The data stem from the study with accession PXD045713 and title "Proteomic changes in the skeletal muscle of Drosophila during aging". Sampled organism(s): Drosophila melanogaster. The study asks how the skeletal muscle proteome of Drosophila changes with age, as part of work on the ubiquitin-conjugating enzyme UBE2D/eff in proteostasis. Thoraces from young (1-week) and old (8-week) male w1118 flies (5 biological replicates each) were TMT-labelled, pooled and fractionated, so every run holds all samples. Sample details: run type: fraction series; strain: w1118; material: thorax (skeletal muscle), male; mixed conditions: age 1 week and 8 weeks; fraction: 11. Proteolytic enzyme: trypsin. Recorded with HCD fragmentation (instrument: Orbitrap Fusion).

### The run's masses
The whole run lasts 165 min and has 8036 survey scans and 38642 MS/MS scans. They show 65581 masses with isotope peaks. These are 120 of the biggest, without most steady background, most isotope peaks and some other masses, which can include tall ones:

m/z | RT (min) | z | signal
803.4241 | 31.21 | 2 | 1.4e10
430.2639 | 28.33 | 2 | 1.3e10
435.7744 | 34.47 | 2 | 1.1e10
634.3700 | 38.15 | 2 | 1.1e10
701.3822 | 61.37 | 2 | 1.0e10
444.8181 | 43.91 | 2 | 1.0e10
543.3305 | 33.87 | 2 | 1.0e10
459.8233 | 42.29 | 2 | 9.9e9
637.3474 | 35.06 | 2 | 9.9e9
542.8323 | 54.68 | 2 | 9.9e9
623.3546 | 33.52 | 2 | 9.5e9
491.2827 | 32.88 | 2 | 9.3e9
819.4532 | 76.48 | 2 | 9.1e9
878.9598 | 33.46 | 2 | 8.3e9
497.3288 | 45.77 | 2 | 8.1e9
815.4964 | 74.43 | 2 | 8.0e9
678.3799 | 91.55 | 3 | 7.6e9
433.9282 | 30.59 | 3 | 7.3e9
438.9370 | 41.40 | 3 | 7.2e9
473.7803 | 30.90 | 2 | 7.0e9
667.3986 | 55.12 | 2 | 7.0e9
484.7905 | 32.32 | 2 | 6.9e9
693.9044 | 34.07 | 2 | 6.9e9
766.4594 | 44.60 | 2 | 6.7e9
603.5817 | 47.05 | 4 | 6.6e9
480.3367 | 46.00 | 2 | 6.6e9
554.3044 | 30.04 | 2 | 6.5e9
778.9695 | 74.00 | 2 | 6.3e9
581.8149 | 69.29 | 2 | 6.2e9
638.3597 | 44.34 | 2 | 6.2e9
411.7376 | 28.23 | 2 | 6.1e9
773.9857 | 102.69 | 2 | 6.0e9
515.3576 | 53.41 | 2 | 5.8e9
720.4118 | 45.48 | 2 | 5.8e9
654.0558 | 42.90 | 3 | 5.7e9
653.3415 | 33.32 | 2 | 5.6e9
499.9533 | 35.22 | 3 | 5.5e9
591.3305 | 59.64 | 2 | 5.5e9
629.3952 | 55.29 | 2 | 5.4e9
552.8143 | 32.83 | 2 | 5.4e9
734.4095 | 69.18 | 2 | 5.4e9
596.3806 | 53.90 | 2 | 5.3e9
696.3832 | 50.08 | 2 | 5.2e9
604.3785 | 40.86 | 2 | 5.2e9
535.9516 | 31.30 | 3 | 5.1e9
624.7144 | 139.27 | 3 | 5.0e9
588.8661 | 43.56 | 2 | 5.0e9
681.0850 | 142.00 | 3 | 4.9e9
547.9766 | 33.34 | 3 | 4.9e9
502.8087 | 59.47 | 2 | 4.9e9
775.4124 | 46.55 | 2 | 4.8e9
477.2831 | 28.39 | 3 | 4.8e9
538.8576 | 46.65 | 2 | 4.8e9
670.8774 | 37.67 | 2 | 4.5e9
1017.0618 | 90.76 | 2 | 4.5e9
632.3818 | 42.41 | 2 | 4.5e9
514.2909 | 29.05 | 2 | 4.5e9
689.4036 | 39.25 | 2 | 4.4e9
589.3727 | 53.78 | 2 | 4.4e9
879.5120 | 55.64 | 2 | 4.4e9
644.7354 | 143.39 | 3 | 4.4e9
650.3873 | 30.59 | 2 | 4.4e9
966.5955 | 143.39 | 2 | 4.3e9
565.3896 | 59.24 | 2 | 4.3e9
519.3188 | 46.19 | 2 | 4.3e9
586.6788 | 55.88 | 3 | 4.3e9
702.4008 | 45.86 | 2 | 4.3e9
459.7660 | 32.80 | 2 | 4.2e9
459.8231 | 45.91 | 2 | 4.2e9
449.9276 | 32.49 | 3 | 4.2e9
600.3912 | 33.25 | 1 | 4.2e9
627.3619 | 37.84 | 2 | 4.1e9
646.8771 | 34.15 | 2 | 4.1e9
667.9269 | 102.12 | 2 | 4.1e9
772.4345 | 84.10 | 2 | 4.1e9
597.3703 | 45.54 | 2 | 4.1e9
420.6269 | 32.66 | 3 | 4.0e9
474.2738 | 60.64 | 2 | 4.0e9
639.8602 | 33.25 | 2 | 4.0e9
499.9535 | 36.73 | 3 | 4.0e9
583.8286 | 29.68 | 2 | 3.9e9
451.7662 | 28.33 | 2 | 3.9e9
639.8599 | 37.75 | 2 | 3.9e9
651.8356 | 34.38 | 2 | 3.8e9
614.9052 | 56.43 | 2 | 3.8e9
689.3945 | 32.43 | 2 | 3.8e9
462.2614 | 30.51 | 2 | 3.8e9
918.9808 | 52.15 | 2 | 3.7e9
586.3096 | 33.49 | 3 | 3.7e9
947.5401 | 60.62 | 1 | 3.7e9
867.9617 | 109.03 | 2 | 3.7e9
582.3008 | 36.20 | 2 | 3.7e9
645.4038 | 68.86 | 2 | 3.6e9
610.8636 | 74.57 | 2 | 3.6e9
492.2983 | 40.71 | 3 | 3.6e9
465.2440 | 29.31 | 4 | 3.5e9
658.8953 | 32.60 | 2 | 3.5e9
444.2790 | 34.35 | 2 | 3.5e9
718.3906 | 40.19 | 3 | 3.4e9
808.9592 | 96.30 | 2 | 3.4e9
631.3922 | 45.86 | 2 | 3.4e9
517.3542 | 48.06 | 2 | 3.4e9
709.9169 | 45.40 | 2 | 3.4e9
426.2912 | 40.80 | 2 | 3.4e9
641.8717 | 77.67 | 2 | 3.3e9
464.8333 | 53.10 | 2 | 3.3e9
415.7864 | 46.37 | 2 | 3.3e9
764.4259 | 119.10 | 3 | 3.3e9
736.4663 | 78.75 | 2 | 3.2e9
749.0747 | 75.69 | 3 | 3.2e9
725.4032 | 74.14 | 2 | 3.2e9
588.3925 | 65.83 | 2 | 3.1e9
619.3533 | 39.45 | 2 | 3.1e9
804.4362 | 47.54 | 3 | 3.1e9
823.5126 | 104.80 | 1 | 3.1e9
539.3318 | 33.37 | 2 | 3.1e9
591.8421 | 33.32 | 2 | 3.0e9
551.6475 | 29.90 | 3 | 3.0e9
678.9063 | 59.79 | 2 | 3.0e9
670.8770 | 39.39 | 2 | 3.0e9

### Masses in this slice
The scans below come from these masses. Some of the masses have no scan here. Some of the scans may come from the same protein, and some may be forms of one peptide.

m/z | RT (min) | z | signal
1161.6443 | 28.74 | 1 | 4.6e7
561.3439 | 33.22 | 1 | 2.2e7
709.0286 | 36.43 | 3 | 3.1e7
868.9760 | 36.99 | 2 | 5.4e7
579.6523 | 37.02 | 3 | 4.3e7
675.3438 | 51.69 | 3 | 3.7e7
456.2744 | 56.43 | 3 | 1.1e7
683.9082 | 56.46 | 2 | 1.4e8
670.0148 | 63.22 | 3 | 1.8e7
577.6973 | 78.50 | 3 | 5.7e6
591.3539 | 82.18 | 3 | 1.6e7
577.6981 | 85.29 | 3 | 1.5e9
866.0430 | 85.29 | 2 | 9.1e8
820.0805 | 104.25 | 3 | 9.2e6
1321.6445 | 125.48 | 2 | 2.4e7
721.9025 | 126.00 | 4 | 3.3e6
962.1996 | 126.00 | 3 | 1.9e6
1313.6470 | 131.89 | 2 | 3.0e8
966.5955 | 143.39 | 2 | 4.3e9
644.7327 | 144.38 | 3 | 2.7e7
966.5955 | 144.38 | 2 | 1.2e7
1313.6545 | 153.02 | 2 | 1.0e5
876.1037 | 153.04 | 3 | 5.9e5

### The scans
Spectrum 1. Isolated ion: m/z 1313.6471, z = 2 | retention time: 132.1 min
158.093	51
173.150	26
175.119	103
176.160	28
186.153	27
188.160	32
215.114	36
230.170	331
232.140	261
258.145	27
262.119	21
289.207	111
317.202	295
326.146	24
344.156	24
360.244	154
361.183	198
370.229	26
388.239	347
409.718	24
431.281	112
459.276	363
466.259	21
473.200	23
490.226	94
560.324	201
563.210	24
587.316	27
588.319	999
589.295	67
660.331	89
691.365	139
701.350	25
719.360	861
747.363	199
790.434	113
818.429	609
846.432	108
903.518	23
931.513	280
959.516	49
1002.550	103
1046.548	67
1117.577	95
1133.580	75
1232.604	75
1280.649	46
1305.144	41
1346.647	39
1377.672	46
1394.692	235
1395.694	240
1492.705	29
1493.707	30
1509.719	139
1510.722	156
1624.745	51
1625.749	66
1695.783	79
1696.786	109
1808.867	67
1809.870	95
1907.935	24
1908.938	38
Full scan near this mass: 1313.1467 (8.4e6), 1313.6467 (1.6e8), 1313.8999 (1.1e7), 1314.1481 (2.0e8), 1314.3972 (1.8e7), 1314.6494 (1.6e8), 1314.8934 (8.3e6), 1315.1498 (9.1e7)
Best candidate: (+229.16)-SAAEMVLADDNFSSIVSAVEEGR [99%]
Interpreted peaks: [(175.119, "y1"), (232.140, "y2"), (361.183, "y3"), (490.226, "y4"), (589.295, "y5"), (660.331, "y6"), (747.363, "y7"), (846.432, "y8"), (959.516, "y9"), (1046.548, "y10"), (1133.580, "y11"), (1280.649, "y12"), (1394.692, "y13"), (1509.719, "y14"), (1624.745, "y15"), (1695.783, "y16"), (1808.867, "y17"), (1907.935, "y18"), (317.202, "b1"), (388.239, "b2"), (459.276, "b3"), (588.319, "b4"), (719.360, "b5"), (818.429, "b6"), (931.513, "b7"), (1002.550, "b8"), (1117.577, "b9"), (1232.604, "b10"), (1346.647, "b11"), (1493.707, "b12"), (158.093, "y1-NH3"), (215.114, "y2-NH3"), (344.156, "y3-NH3"), (473.200, "y4-NH3"), (1377.672, "y13-NH3"), (1492.705, "y14-NH3"), (370.229, "b2-H2O"), (701.350, "b5-H2O"), (289.207, "a1"), (360.244, "a2"), (431.281, "a3"), (560.324, "a4"), (691.365, "a5"), (790.434, "a6"), (903.518, "a7"), (1305.144, "precursor-NH3(2+)"), (258.145, "VSA internal"), (262.119, "NF internal"), (230.170, "intact tag"), (1395.694, "y13 iso1"), (1510.722, "y14 iso1"), (1625.749, "y15 iso1"), (1696.786, "y16 iso1"), (1809.870, "y17 iso1"), (1908.938, "y18 iso1")]

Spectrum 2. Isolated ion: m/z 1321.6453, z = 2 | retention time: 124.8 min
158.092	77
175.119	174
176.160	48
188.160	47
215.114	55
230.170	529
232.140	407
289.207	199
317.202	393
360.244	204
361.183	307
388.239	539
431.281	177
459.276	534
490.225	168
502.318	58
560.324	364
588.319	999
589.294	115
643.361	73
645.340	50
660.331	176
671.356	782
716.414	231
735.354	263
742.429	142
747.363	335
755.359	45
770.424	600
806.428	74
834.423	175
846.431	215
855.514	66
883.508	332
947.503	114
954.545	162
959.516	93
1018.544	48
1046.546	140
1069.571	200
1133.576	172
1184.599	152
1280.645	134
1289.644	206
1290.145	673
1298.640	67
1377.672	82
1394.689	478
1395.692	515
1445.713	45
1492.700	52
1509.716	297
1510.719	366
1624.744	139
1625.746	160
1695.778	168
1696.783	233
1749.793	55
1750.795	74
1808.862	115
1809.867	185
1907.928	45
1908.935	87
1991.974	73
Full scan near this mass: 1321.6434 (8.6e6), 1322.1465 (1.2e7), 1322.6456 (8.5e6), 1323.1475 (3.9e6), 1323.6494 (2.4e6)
Relative to scan 1, the neutral mass is about 16.00 Da heavier. Recurring here: scan 1's y9, y10, y12, y13, y15, y16, y17 and y18. Shifted by that mass: scan 1's b5 to 735.354, b6 to 834.423, b7 to 947.503, b8 to 1018.544, b9 to 1133.576.
Best candidate: (+229.16)-SAAEM(+15.99)VLADDNFSSIVSAVEEGR [99%]
Interpreted peaks: [(175.119, "y1"), (232.140, "y2"), (361.183, "y3"), (490.225, "y4"), (589.294, "y5"), (660.331, "y6"), (747.363, "y7"), (846.431, "y8"), (959.516, "y9"), (1046.546, "y10"), (1280.645, "y12"), (1394.689, "y13"), (755.359, "y14(2+)"), (1624.744, "y15"), (1695.778, "y16"), (1808.862, "y17"), (1907.928, "y18"), (317.202, "b1"), (388.239, "b2"), (459.276, "b3"), (588.319, "b4"), (735.354, "b5"), (834.423, "b6"), (947.503, "b7"), (1018.544, "b8"), (1133.576, "b9"), (1509.716, "b12"), (158.092, "y1-NH3"), (215.114, "y2-NH3"), (1377.672, "y13-NH3"), (671.356, "b5-CH4SO"), (770.424, "b6-CH4SO"), (883.508, "b7-CH4SO"), (954.545, "b8-CH4SO"), (1069.571, "b9-CH4SO"), (1184.599, "b10-CH4SO"), (1298.640, "b11-CH4SO"), (1445.713, "b12-CH4SO"), (289.207, "a1"), (360.244, "a2"), (431.281, "a3"), (560.324, "a4"), (806.428, "a6"), (1289.644, "precursor-CH4SO(2+)"), (230.170, "intact tag"), (1395.692, "y13 iso1"), (1510.719, "b12 iso1"), (1625.746, "y15 iso1"), (1696.783, "y16 iso1"), (1809.867, "y17 iso1"), (1908.935, "y18 iso1")]

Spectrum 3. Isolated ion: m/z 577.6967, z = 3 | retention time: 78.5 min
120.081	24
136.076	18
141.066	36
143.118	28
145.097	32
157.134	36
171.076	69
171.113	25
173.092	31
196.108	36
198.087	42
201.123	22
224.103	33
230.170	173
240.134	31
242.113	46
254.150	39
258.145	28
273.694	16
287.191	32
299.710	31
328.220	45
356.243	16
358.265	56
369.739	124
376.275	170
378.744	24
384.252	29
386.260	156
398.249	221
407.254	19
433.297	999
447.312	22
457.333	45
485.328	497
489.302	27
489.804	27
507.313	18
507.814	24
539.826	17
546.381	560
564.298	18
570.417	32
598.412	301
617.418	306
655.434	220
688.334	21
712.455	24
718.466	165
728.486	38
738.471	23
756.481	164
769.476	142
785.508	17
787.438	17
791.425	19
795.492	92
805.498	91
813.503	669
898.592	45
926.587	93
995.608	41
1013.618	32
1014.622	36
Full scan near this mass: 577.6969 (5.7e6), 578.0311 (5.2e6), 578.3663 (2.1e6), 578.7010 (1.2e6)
Best candidate: (+229.16)-GVVIGTGLSTAIGK(+229.16) [99%]
Interpreted peaks: [(376.275, "y1"), (433.297, "y2"), (546.381, "y3"), (273.694, "y3(2+)"), (617.418, "y4"), (718.466, "y5"), (805.498, "y6"), (287.191, "b1"), (386.260, "b2"), (485.328, "b3"), (598.412, "b4"), (655.434, "b5"), (756.481, "b6"), (813.503, "b7"), (926.587, "b8"), (1013.618, "b9"), (738.471, "b6-H2O"), (795.492, "b7-H2O"), (995.608, "b9-H2O"), (358.265, "a2"), (457.333, "a3"), (570.417, "a4"), (728.486, "a6"), (785.508, "a7"), (898.592, "a8"), (143.118, "IG-CO internal"), (145.097, "TA-CO internal"), (171.113, "IG internal"), (173.092, "TA internal"), (201.123, "LS internal"), (240.134, "GLS-H2O internal"), (258.145, "GLS internal"), (230.170, "intact tag"), (1014.622, "b9 iso1")]

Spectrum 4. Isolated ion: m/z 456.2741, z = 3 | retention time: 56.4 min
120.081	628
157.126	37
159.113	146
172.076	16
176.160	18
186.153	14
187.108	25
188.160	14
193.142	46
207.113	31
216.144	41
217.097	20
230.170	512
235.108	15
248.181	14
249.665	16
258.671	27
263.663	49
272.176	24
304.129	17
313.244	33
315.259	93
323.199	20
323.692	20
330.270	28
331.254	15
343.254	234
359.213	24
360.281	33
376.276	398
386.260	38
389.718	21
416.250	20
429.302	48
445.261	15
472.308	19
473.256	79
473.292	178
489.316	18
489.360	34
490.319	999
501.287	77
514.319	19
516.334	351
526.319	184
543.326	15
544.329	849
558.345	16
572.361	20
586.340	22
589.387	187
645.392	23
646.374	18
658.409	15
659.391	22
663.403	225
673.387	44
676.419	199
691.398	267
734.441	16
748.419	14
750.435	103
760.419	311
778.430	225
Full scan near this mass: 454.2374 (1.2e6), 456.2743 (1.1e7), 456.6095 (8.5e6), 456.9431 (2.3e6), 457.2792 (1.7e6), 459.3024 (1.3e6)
Best candidate: (+229.16)-LNSFSVNK(+229.16) [99%]
Interpreted peaks: [(376.276, "y1"), (490.319, "y2"), (589.387, "y3"), (676.419, "y4"), (343.254, "b1"), (544.329, "b3"), (691.398, "b4"), (778.430, "b5"), (472.308, "y2-H2O"), (473.292, "y2-NH3"), (572.361, "y3-NH3"), (658.409, "y4-H2O"), (659.391, "y4-NH3"), (526.319, "b3-H2O"), (673.387, "b4-H2O"), (760.419, "b5-H2O"), (315.259, "a1"), (429.302, "a2"), (516.334, "a3"), (663.403, "a4"), (750.435, "a5"), (159.113, "SV-CO internal"), (187.108, "SV internal"), (207.113, "SF-CO internal"), (217.097, "SF-H2O internal"), (235.108, "SF internal"), (120.081, "immonium F"), (230.170, "intact tag")]

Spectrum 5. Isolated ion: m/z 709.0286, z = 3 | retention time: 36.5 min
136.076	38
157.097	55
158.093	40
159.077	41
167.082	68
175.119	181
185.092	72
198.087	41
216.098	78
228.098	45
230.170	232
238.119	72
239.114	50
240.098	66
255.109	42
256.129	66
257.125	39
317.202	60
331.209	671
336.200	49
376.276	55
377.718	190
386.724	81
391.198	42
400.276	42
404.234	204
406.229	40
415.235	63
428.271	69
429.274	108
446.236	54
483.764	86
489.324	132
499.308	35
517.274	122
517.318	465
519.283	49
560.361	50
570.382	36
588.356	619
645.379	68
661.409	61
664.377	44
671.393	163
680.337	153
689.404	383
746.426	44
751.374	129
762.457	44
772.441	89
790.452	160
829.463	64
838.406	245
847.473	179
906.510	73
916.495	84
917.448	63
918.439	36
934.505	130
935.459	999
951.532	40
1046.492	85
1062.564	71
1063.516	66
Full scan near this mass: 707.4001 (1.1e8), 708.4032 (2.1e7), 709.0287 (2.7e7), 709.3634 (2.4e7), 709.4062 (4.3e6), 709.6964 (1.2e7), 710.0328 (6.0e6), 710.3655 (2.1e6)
Best candidate: (+229.16)-SSIATTGSQQPSAYADGVR [99%]
Interpreted peaks: [(175.119, "y1"), (331.209, "y3"), (446.236, "y4"), (517.274, "y5"), (680.337, "y6"), (751.374, "y7"), (838.406, "y8"), (935.459, "y9"), (1063.516, "y10"), (317.202, "b1"), (404.234, "b2"), (517.318, "b3"), (588.356, "b4"), (689.404, "b5"), (790.452, "b6"), (847.473, "b7"), (934.505, "b8"), (1062.564, "b9"), (158.093, "y1-NH3"), (917.448, "y9-H2O"), (918.439, "y9-NH3"), (1046.492, "y10-NH3"), (499.308, "b3-H2O"), (671.393, "b5-H2O"), (772.441, "b6-H2O"), (829.463, "b7-H2O"), (916.495, "b8-H2O"), (489.324, "a3"), (560.361, "a4"), (661.409, "a5"), (762.457, "a6"), (906.510, "a8"), (157.097, "GV internal"), (159.077, "TG internal"), (167.082, "PS-H2O internal"), (185.092, "PS internal"), (198.087, "SQ-H2O internal"), (216.098, "SQ internal"), (238.119, "PSA-H2O internal"), (256.129, "PSA internal"), (257.125, "QQ internal"), (136.076, "immonium Y"), (230.170, "intact tag")]

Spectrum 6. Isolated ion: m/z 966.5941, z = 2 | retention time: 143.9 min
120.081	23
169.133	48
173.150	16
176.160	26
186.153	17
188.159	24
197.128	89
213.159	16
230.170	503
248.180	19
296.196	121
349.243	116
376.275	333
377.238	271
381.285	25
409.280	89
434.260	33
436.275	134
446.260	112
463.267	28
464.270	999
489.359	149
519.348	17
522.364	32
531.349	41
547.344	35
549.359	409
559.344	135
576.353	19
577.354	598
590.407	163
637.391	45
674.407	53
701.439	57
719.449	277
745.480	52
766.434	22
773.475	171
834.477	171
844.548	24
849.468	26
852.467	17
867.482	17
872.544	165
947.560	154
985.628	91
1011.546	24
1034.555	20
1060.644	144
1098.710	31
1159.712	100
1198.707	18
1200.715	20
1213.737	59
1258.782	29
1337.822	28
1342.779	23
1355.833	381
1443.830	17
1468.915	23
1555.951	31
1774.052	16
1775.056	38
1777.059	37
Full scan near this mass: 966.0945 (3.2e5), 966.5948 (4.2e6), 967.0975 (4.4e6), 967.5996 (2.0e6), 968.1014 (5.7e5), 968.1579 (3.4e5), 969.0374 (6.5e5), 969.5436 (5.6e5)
Best candidate: (+229.16)-FSIPVVLLDETLK(+229.16) [99%]
Interpreted peaks: [(376.275, "y1"), (489.359, "y2"), (590.407, "y3"), (719.449, "y4"), (834.477, "y5"), (947.560, "y6"), (1060.644, "y7"), (1159.712, "y8"), (1258.782, "y9"), (1355.833, "y10"), (1468.915, "y11"), (1555.951, "y12"), (377.238, "b1"), (464.270, "b2"), (577.354, "b3"), (674.407, "b4"), (773.475, "b5"), (872.544, "b6"), (985.628, "b7"), (1098.710, "b8"), (1213.737, "b9"), (1342.779, "b10"), (1443.830, "b11"), (701.439, "y4-H2O"), (1337.822, "y10-H2O"), (446.260, "b2-H2O"), (559.344, "b3-H2O"), (349.243, "a1"), (436.275, "a2"), (549.359, "a3"), (745.480, "a5"), (844.548, "a6"), (169.133, "PV-CO internal"), (197.128, "PV internal"), (213.159, "VL internal"), (296.196, "PVV internal"), (409.280, "IPVV internal"), (522.364, "PVVLL internal"), (637.391, "PVVLLD internal"), (120.081, "immonium F"), (230.170, "intact tag")]

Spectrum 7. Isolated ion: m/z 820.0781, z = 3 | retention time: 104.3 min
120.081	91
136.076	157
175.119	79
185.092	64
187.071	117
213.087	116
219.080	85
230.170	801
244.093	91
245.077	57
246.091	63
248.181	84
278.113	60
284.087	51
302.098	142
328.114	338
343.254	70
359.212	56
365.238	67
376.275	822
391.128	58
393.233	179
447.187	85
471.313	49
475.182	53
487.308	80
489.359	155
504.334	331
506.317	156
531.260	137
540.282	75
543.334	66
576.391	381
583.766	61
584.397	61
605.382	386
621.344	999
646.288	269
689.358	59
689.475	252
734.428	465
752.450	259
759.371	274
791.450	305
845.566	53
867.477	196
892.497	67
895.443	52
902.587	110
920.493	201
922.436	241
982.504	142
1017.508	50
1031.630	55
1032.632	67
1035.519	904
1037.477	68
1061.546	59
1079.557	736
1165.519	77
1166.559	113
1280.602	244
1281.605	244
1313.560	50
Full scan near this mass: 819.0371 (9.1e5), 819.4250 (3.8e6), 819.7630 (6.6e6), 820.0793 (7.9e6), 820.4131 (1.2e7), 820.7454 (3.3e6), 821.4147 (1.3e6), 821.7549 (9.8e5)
Best candidate: (+229.16)-YLDIGEDMNVPDDFTQK(+229.16) [99%]
Interpreted peaks: [(376.275, "y1"), (504.334, "y2"), (605.382, "y3"), (752.450, "y4"), (867.477, "y5"), (982.504, "y6"), (1079.557, "y7"), (540.282, "y7(2+)"), (393.233, "b1"), (506.317, "b2"), (621.344, "b3"), (734.428, "b4"), (791.450, "b5"), (920.493, "b6"), (1035.519, "b7"), (1166.559, "b8"), (1280.602, "b9"), (487.308, "y2-NH3"), (1061.546, "y7-H2O"), (1017.508, "b7-H2O"), (365.238, "a1"), (892.497, "a6"), (185.092, "PD-CO internal"), (187.071, "GE internal"), (213.087, "PD internal"), (245.077, "ED internal"), (246.091, "MN internal"), (284.087, "GED-H2O internal"), (302.098, "GED internal"), (328.114, "PDD internal"), (475.182, "PDDF internal"), (120.081, "immonium F"), (136.076, "immonium Y"), (230.170, "intact tag"), (1281.605, "b9 iso1")]

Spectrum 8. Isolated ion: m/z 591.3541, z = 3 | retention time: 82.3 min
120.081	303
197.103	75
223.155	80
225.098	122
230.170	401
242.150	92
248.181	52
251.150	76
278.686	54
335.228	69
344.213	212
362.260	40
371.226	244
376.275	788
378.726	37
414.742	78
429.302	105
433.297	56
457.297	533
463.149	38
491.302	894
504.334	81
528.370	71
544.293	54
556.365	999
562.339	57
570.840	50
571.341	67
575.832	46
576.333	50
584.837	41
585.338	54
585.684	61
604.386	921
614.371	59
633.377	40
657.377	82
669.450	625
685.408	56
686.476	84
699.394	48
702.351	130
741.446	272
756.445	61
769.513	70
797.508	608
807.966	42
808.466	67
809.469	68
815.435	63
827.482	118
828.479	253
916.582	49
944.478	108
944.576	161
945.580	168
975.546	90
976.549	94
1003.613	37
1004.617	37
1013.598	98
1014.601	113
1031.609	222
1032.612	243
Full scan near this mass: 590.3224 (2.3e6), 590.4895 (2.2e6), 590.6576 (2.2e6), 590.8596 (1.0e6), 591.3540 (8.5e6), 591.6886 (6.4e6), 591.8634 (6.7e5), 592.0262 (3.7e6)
Best candidate: (+229.16)-NLVLQFSHLDK(+229.16) [99%]
Interpreted peaks: [(376.275, "y1"), (491.302, "y2"), (604.386, "y3"), (741.446, "y4"), (371.226, "y4(2+)"), (828.479, "y5"), (414.742, "y5(2+)"), (975.546, "y6"), (344.213, "b1"), (457.297, "b2"), (556.365, "b3"), (669.450, "b4"), (797.508, "b5"), (944.576, "b6"), (1031.609, "b7"), (584.837, "b8(2+)"), (1013.598, "b7-H2O"), (575.832, "b8-H2O(2+)"), (429.302, "a2"), (528.370, "a3"), (769.513, "a5"), (916.582, "a6"), (1003.613, "a7"), (585.684, "precursor-NH3(3+)"), (197.103, "SH-CO internal"), (223.155, "HL-CO internal"), (225.098, "SH internal"), (242.150, "LQ internal"), (251.150, "HL internal"), (120.081, "immonium F"), (230.170, "intact tag"), (576.333, "b8-H2O(2+) iso1"), (585.338, "b8(2+) iso1"), (945.580, "b6 iso1"), (976.549, "y6 iso1"), (1004.617, "a7 iso1"), (1014.601, "b7-H2O iso1"), (1032.612, "b7 iso1")]

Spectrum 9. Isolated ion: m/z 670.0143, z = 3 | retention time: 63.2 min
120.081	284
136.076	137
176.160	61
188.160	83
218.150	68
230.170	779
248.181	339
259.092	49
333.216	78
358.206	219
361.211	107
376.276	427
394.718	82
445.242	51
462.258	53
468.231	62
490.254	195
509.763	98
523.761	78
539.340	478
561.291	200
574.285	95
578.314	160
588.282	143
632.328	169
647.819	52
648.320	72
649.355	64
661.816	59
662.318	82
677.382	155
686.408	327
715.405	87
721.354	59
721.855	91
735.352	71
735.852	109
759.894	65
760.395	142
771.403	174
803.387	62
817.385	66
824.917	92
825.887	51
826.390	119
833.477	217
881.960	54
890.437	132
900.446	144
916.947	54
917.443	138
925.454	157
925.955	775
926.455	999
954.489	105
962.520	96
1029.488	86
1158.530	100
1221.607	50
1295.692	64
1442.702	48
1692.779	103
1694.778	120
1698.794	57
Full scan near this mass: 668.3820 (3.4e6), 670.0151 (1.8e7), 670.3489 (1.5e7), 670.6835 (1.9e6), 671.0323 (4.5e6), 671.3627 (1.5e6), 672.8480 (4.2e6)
Best candidate: (+229.16)-MEAAREEEFFYK(+229.16) [99%]
Interpreted peaks: [(376.276, "y1"), (539.340, "y2"), (686.408, "y3"), (833.477, "y4"), (962.520, "y5"), (759.894, "y10(2+)"), (361.211, "b1"), (490.254, "b2"), (561.291, "b3"), (632.328, "b4"), (394.718, "b5(2+)"), (523.761, "b7(2+)"), (588.282, "b8(2+)"), (661.816, "b9(2+)"), (735.352, "b10(2+)"), (771.403, "b5-NH3"), (900.446, "b6-NH3"), (1029.488, "b7-NH3"), (1158.530, "b8-NH3"), (333.216, "a1"), (462.258, "a2"), (120.081, "immonium F"), (136.076, "immonium Y"), (230.170, "intact tag"), (662.318, "b9(2+) iso1"), (735.852, "b10(2+) iso1")]

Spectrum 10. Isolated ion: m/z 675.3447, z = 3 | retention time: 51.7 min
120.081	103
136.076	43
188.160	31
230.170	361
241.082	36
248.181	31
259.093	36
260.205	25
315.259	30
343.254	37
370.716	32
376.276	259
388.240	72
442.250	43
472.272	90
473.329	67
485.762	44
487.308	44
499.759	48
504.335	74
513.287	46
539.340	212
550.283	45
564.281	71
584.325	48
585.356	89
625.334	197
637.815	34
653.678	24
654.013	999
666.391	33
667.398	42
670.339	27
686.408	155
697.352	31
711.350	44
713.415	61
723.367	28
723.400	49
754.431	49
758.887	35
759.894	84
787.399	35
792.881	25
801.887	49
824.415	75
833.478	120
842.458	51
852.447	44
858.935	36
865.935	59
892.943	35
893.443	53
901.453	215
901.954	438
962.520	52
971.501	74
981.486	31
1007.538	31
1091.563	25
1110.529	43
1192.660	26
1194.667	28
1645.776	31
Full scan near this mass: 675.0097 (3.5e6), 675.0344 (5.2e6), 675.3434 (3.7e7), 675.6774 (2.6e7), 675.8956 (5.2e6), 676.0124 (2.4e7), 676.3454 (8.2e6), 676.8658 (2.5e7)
Against scan 9, this peptide measures about 15.99 Da heavier. The peaks in common include that scan's y1, y2, y3, y4, y5 and y10(2+).
Best candidate: (+229.16)-M(+15.99)EAAREEEFFYK(+229.16) [99%]
Interpreted peaks: [(376.276, "y1"), (539.340, "y2"), (686.408, "y3"), (833.478, "y4"), (962.520, "y5"), (1091.563, "y6"), (759.894, "y10(2+)"), (824.415, "y11(2+)"), (442.250, "b2-CH4SO"), (513.287, "b3-CH4SO"), (584.325, "b4-CH4SO"), (787.399, "b5-NH3"), (654.013, "precursor-CH4SO(3+)"), (120.081, "immonium F"), (136.076, "immonium Y"), (230.170, "intact tag")]

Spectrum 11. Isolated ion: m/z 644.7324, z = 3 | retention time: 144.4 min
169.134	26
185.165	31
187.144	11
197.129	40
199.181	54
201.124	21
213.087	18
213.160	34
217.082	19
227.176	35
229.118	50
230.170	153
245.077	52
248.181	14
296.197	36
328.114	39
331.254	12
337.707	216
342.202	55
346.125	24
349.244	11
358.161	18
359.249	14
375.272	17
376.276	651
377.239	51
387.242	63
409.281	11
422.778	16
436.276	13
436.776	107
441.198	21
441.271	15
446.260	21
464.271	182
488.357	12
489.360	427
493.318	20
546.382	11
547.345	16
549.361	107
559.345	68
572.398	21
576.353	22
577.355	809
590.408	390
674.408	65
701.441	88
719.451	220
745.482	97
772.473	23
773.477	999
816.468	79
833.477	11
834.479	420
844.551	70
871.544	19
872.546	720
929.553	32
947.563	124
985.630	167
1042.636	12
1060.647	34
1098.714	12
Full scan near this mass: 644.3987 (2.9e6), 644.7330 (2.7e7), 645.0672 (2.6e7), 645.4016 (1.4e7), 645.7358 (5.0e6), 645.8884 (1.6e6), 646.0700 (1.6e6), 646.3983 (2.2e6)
The same neutral mass as scan 6, in a different charge state. Recurring here: scan 6's b8, y1, y2, y3, y4, y5, y6 and y7.
Best candidate: (+229.16)-FSIPVVLLDETLK(+229.16) [99%]
Interpreted peaks: [(376.276, "y1"), (489.360, "y2"), (590.408, "y3"), (719.451, "y4"), (834.479, "y5"), (947.563, "y6"), (1060.647, "y7"), (377.239, "b1"), (464.271, "b2"), (577.355, "b3"), (674.408, "b4"), (773.477, "b5"), (872.546, "b6"), (985.630, "b7"), (1098.714, "b8"), (359.249, "y1-NH3"), (572.398, "y3-H2O"), (701.441, "y4-H2O"), (816.468, "y5-H2O"), (929.553, "y6-H2O"), (1042.636, "y7-H2O"), (446.260, "b2-H2O"), (559.345, "b3-H2O"), (349.244, "a1"), (436.276, "a2"), (549.361, "a3"), (745.482, "a5"), (844.551, "a6"), (169.134, "PV-CO internal"), (185.165, "VL-CO internal"), (197.129, "PV internal"), (199.181, "LL-CO internal"), (201.124, "SI internal"), (213.160, "VL internal"), (217.082, "DE-CO internal"), (227.176, "LL internal"), (229.118, "LD internal"), (245.077, "DE internal"), (296.197, "PVV internal"), (328.114, "DET-H2O internal"), (342.202, "LLD internal"), (346.125, "DET internal"), (358.161, "LDE internal"), (409.281, "IPVV internal"), (441.271, "VLLD internal"), (230.170, "intact tag")]

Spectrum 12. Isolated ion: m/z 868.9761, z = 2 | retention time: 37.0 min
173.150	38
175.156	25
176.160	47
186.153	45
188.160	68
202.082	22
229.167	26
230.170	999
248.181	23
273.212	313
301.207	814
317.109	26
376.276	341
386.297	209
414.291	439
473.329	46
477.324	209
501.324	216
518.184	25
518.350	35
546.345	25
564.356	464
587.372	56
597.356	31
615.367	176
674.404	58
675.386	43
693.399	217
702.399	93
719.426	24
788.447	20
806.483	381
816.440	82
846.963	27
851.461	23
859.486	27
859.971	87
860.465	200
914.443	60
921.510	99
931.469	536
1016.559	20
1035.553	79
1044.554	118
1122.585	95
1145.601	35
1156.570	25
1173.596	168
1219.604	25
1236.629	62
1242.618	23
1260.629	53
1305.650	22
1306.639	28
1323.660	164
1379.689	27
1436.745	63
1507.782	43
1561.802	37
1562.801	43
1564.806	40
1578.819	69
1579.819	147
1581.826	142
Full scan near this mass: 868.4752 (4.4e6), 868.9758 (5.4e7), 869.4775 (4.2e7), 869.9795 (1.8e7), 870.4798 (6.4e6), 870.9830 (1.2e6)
Best candidate: (+229.16)-AISNSNDLESTK(+229.16) [99%]
Interpreted peaks: [(376.276, "y1"), (477.324, "y2"), (564.356, "y3"), (693.399, "y4"), (806.483, "y5"), (921.510, "y6"), (1035.553, "y7"), (1122.585, "y8"), (1236.629, "y9"), (1323.660, "y10"), (1436.745, "y11"), (301.207, "b1"), (414.291, "b2"), (501.324, "b3"), (615.367, "b4"), (702.399, "b5"), (816.440, "b6"), (931.469, "b7"), (1044.554, "b8"), (1173.596, "b9"), (1260.629, "b10"), (546.345, "y3-H2O"), (675.386, "y4-H2O"), (1219.604, "y9-NH3"), (1305.650, "y10-H2O"), (1306.639, "y10-NH3"), (597.356, "b4-H2O"), (914.443, "b7-NH3"), (1156.570, "b9-NH3"), (1242.618, "b10-H2O"), (273.212, "a1"), (386.297, "a2"), (473.329, "a3"), (587.372, "a4"), (674.404, "a5"), (788.447, "a6"), (1016.559, "a8"), (1145.601, "a9"), (859.971, "precursor-H2O(2+)"), (860.465, "precursor-NH3(2+)"), (202.082, "SN internal"), (317.109, "SND internal"), (230.170, "intact tag")]

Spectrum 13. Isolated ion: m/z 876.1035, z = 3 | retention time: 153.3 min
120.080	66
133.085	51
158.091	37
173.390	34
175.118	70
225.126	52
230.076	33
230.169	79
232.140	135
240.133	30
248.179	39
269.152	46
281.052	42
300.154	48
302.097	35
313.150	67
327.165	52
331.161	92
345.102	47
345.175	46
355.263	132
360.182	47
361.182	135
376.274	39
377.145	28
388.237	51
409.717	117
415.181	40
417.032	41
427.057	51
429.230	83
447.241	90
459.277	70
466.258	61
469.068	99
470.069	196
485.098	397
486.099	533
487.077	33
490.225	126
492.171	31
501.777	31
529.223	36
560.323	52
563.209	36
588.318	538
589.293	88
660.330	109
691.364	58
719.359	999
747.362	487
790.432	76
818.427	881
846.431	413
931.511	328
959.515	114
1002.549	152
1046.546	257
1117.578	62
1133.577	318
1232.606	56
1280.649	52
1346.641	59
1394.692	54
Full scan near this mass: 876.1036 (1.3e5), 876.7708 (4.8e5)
The same neutral mass as scan 1, in a different charge state, but 21 min later. Recurring here: scan 1's y6, y7, y8, y9, y10, y11, y12 and y13.
Best candidate: (+229.16)-SAAEMVLADDNFSSIVSAVEEGR [99%]
Interpreted peaks: [(175.118, "y1"), (232.140, "y2"), (361.182, "y3"), (490.225, "y4"), (589.293, "y5"), (660.330, "y6"), (747.362, "y7"), (846.431, "y8"), (959.515, "y9"), (1046.546, "y10"), (1133.577, "y11"), (1280.649, "y12"), (1394.692, "y13"), (388.237, "b2"), (459.277, "b3"), (588.318, "b4"), (719.359, "b5"), (818.427, "b6"), (931.511, "b7"), (1002.549, "b8"), (1117.578, "b9"), (1232.606, "b10"), (1346.641, "b11"), (158.091, "y1-NH3"), (560.323, "a4"), (691.364, "a5"), (790.432, "a6"), (230.076, "DN internal"), (300.154, "LAD internal"), (302.097, "ADD internal"), (345.102, "DDN internal"), (377.145, "DNF internal"), (415.181, "LADD internal"), (492.171, "DDNF internal"), (120.080, "immonium F"), (230.169, "intact tag")]

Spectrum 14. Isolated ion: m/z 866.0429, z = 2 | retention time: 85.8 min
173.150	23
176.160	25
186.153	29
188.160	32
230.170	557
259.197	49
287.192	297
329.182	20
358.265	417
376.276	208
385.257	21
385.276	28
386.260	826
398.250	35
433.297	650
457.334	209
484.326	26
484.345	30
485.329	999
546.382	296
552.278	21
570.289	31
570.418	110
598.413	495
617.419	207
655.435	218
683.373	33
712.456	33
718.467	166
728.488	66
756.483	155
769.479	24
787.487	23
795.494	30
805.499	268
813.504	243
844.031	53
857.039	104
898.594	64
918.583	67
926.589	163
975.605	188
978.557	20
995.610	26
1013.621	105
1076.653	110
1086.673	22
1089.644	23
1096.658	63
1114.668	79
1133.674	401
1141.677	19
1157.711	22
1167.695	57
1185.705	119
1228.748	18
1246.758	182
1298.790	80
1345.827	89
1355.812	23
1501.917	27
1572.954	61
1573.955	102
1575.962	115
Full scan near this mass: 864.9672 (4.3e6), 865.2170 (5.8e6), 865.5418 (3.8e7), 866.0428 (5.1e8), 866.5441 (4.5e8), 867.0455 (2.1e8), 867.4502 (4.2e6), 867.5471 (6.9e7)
Same neutral mass as scan 3, at another charge, but 7 min later. Recurring here: that scan's b8, b9, y1, y2, y3, y4, y5 and y6.
Best candidate: (+229.16)-GVVIGTGLSTAIGK(+229.16) [99%]
Interpreted peaks: [(376.276, "y1"), (433.297, "y2"), (546.382, "y3"), (617.419, "y4"), (718.467, "y5"), (805.499, "y6"), (918.583, "y7"), (975.605, "y8"), (1076.653, "y9"), (1133.674, "y10"), (1246.758, "y11"), (1345.827, "y12"), (287.192, "b1"), (386.260, "b2"), (485.329, "b3"), (598.413, "b4"), (655.435, "b5"), (756.483, "b6"), (813.504, "b7"), (926.589, "b8"), (1013.621, "b9"), (1114.668, "b10"), (1185.705, "b11"), (1298.790, "b12"), (1355.812, "b13"), (787.487, "y6-H2O"), (1228.748, "y11-H2O"), (795.494, "b7-H2O"), (995.610, "b9-H2O"), (1096.658, "b10-H2O"), (1167.695, "b11-H2O"), (259.197, "a1"), (358.265, "a2"), (457.334, "a3"), (570.418, "a4"), (728.488, "a6"), (898.594, "a8"), (1086.673, "a10"), (1157.711, "a11"), (857.039, "precursor-H2O(2+)"), (329.182, "IGTG internal"), (230.170, "intact tag")]

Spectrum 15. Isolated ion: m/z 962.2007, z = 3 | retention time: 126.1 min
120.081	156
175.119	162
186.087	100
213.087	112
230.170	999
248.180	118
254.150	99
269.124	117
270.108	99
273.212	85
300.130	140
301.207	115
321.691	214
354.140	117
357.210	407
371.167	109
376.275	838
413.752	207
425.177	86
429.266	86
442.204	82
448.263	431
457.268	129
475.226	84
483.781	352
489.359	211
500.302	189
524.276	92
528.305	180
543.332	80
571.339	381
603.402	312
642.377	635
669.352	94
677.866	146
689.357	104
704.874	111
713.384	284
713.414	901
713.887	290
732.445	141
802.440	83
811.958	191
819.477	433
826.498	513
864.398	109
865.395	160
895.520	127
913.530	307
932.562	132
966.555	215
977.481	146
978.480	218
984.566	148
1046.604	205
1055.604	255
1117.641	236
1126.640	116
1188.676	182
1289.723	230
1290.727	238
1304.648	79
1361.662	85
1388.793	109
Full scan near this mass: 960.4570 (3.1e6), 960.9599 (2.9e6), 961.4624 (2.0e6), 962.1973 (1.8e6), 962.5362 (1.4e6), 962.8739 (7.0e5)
Best candidate: (+229.16)-GAAAAAALSAAANNAAVTAANLSENIK(+229.16) [99%]
Interpreted peaks: [(376.275, "y1"), (489.359, "y2"), (603.402, "y3"), (732.445, "y4"), (819.477, "y5"), (932.562, "y6"), (1046.604, "y7"), (1117.641, "y8"), (1188.676, "y9"), (1289.723, "y10"), (1388.793, "y11"), (429.266, "b3"), (500.302, "b4"), (571.339, "b5"), (642.377, "b6"), (713.414, "b7"), (826.498, "b8"), (913.530, "b9"), (984.566, "b10"), (1055.604, "b11"), (1126.640, "b12"), (895.520, "b9-H2O"), (966.555, "b10-H2O"), (186.087, "AN internal"), (300.130, "ANN internal"), (371.167, "AANN internal"), (230.170, "intact tag"), (1290.727, "y10 iso1")]

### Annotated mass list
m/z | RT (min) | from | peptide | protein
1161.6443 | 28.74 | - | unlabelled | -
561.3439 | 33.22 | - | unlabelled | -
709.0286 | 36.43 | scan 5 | (+229.16)-SSIATTGSQQPSAYADGVR | arm
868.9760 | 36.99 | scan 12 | (+229.16)-AISNSNDLESTK(+229.16) | arm
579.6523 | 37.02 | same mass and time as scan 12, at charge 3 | (+229.16)-AISNSNDLESTK(+229.16) | arm
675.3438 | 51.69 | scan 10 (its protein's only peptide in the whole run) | (+229.16)-M(+15.99)EAAREEEFFYK(+229.16) | ATP synthase F1 subunit epsilon (E1JGT3) (rests on one peptide)
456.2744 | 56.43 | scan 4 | (+229.16)-LNSFSVNK(+229.16) | SERCA
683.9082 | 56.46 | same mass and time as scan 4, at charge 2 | (+229.16)-LNSFSVNK(+229.16) | SERCA
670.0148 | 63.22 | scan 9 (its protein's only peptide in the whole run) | (+229.16)-MEAAREEEFFYK(+229.16) | ATP synthase F1 subunit epsilon (E1JGT3) (rests on one peptide)
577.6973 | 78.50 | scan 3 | (+229.16)-GVVIGTGLSTAIGK(+229.16) | SERCA
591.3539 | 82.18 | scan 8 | (+229.16)-NLVLQFSHLDK(+229.16) | SCaMC
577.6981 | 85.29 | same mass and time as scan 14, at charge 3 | (+229.16)-GVVIGTGLSTAIGK(+229.16) | SERCA
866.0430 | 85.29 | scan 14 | (+229.16)-GVVIGTGLSTAIGK(+229.16) | SERCA
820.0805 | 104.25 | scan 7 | (+229.16)-YLDIGEDMNVPDDFTQK(+229.16) | SCaMC
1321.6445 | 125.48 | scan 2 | (+229.16)-SAAEM(+15.99)VLADDNFSSIVSAVEEGR | SERCA
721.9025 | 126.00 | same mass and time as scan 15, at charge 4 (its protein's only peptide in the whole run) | (+229.16)-GAAAAAALSAAANNAAVTAANLSENIK(+229.16) | hfp (rests on one peptide)
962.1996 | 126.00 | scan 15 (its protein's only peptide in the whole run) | (+229.16)-GAAAAAALSAAANNAAVTAANLSENIK(+229.16) | hfp (rests on one peptide)
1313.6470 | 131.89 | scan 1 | (+229.16)-SAAEMVLADDNFSSIVSAVEEGR | SERCA
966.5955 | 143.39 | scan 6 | (+229.16)-FSIPVVLLDETLK(+229.16) | SERCA
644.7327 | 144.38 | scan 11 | (+229.16)-FSIPVVLLDETLK(+229.16) | SERCA
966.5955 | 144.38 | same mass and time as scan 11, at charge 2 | (+229.16)-FSIPVVLLDETLK(+229.16) | SERCA
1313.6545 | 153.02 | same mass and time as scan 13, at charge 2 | (+229.16)-SAAEMVLADDNFSSIVSAVEEGR | SERCA
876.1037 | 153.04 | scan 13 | (+229.16)-SAAEMVLADDNFSSIVSAVEEGR | SERCA

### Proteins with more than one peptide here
- Scans 1, 2, 3, 4, 6, 11, 13 and 14: 4 peptides of Calcium-transporting ATPase sarcoplasmic/endoplasmic reticulum type (SERCA, P22700). These scans cover residues 221-234, 452-459, 729-751 and 973-985 of its 1020 residues.
- Scans 5 and 12: 2 peptides of Armadillo segment polarity protein (arm, P18824). These scans cover residues 209-220 and 560-578 of its 843 residues.
- Scans 7 and 8: 2 peptides of GH25190p (SCaMC, Q8MR46). These scans cover residues 181-191 and 262-278 of its 520 residues.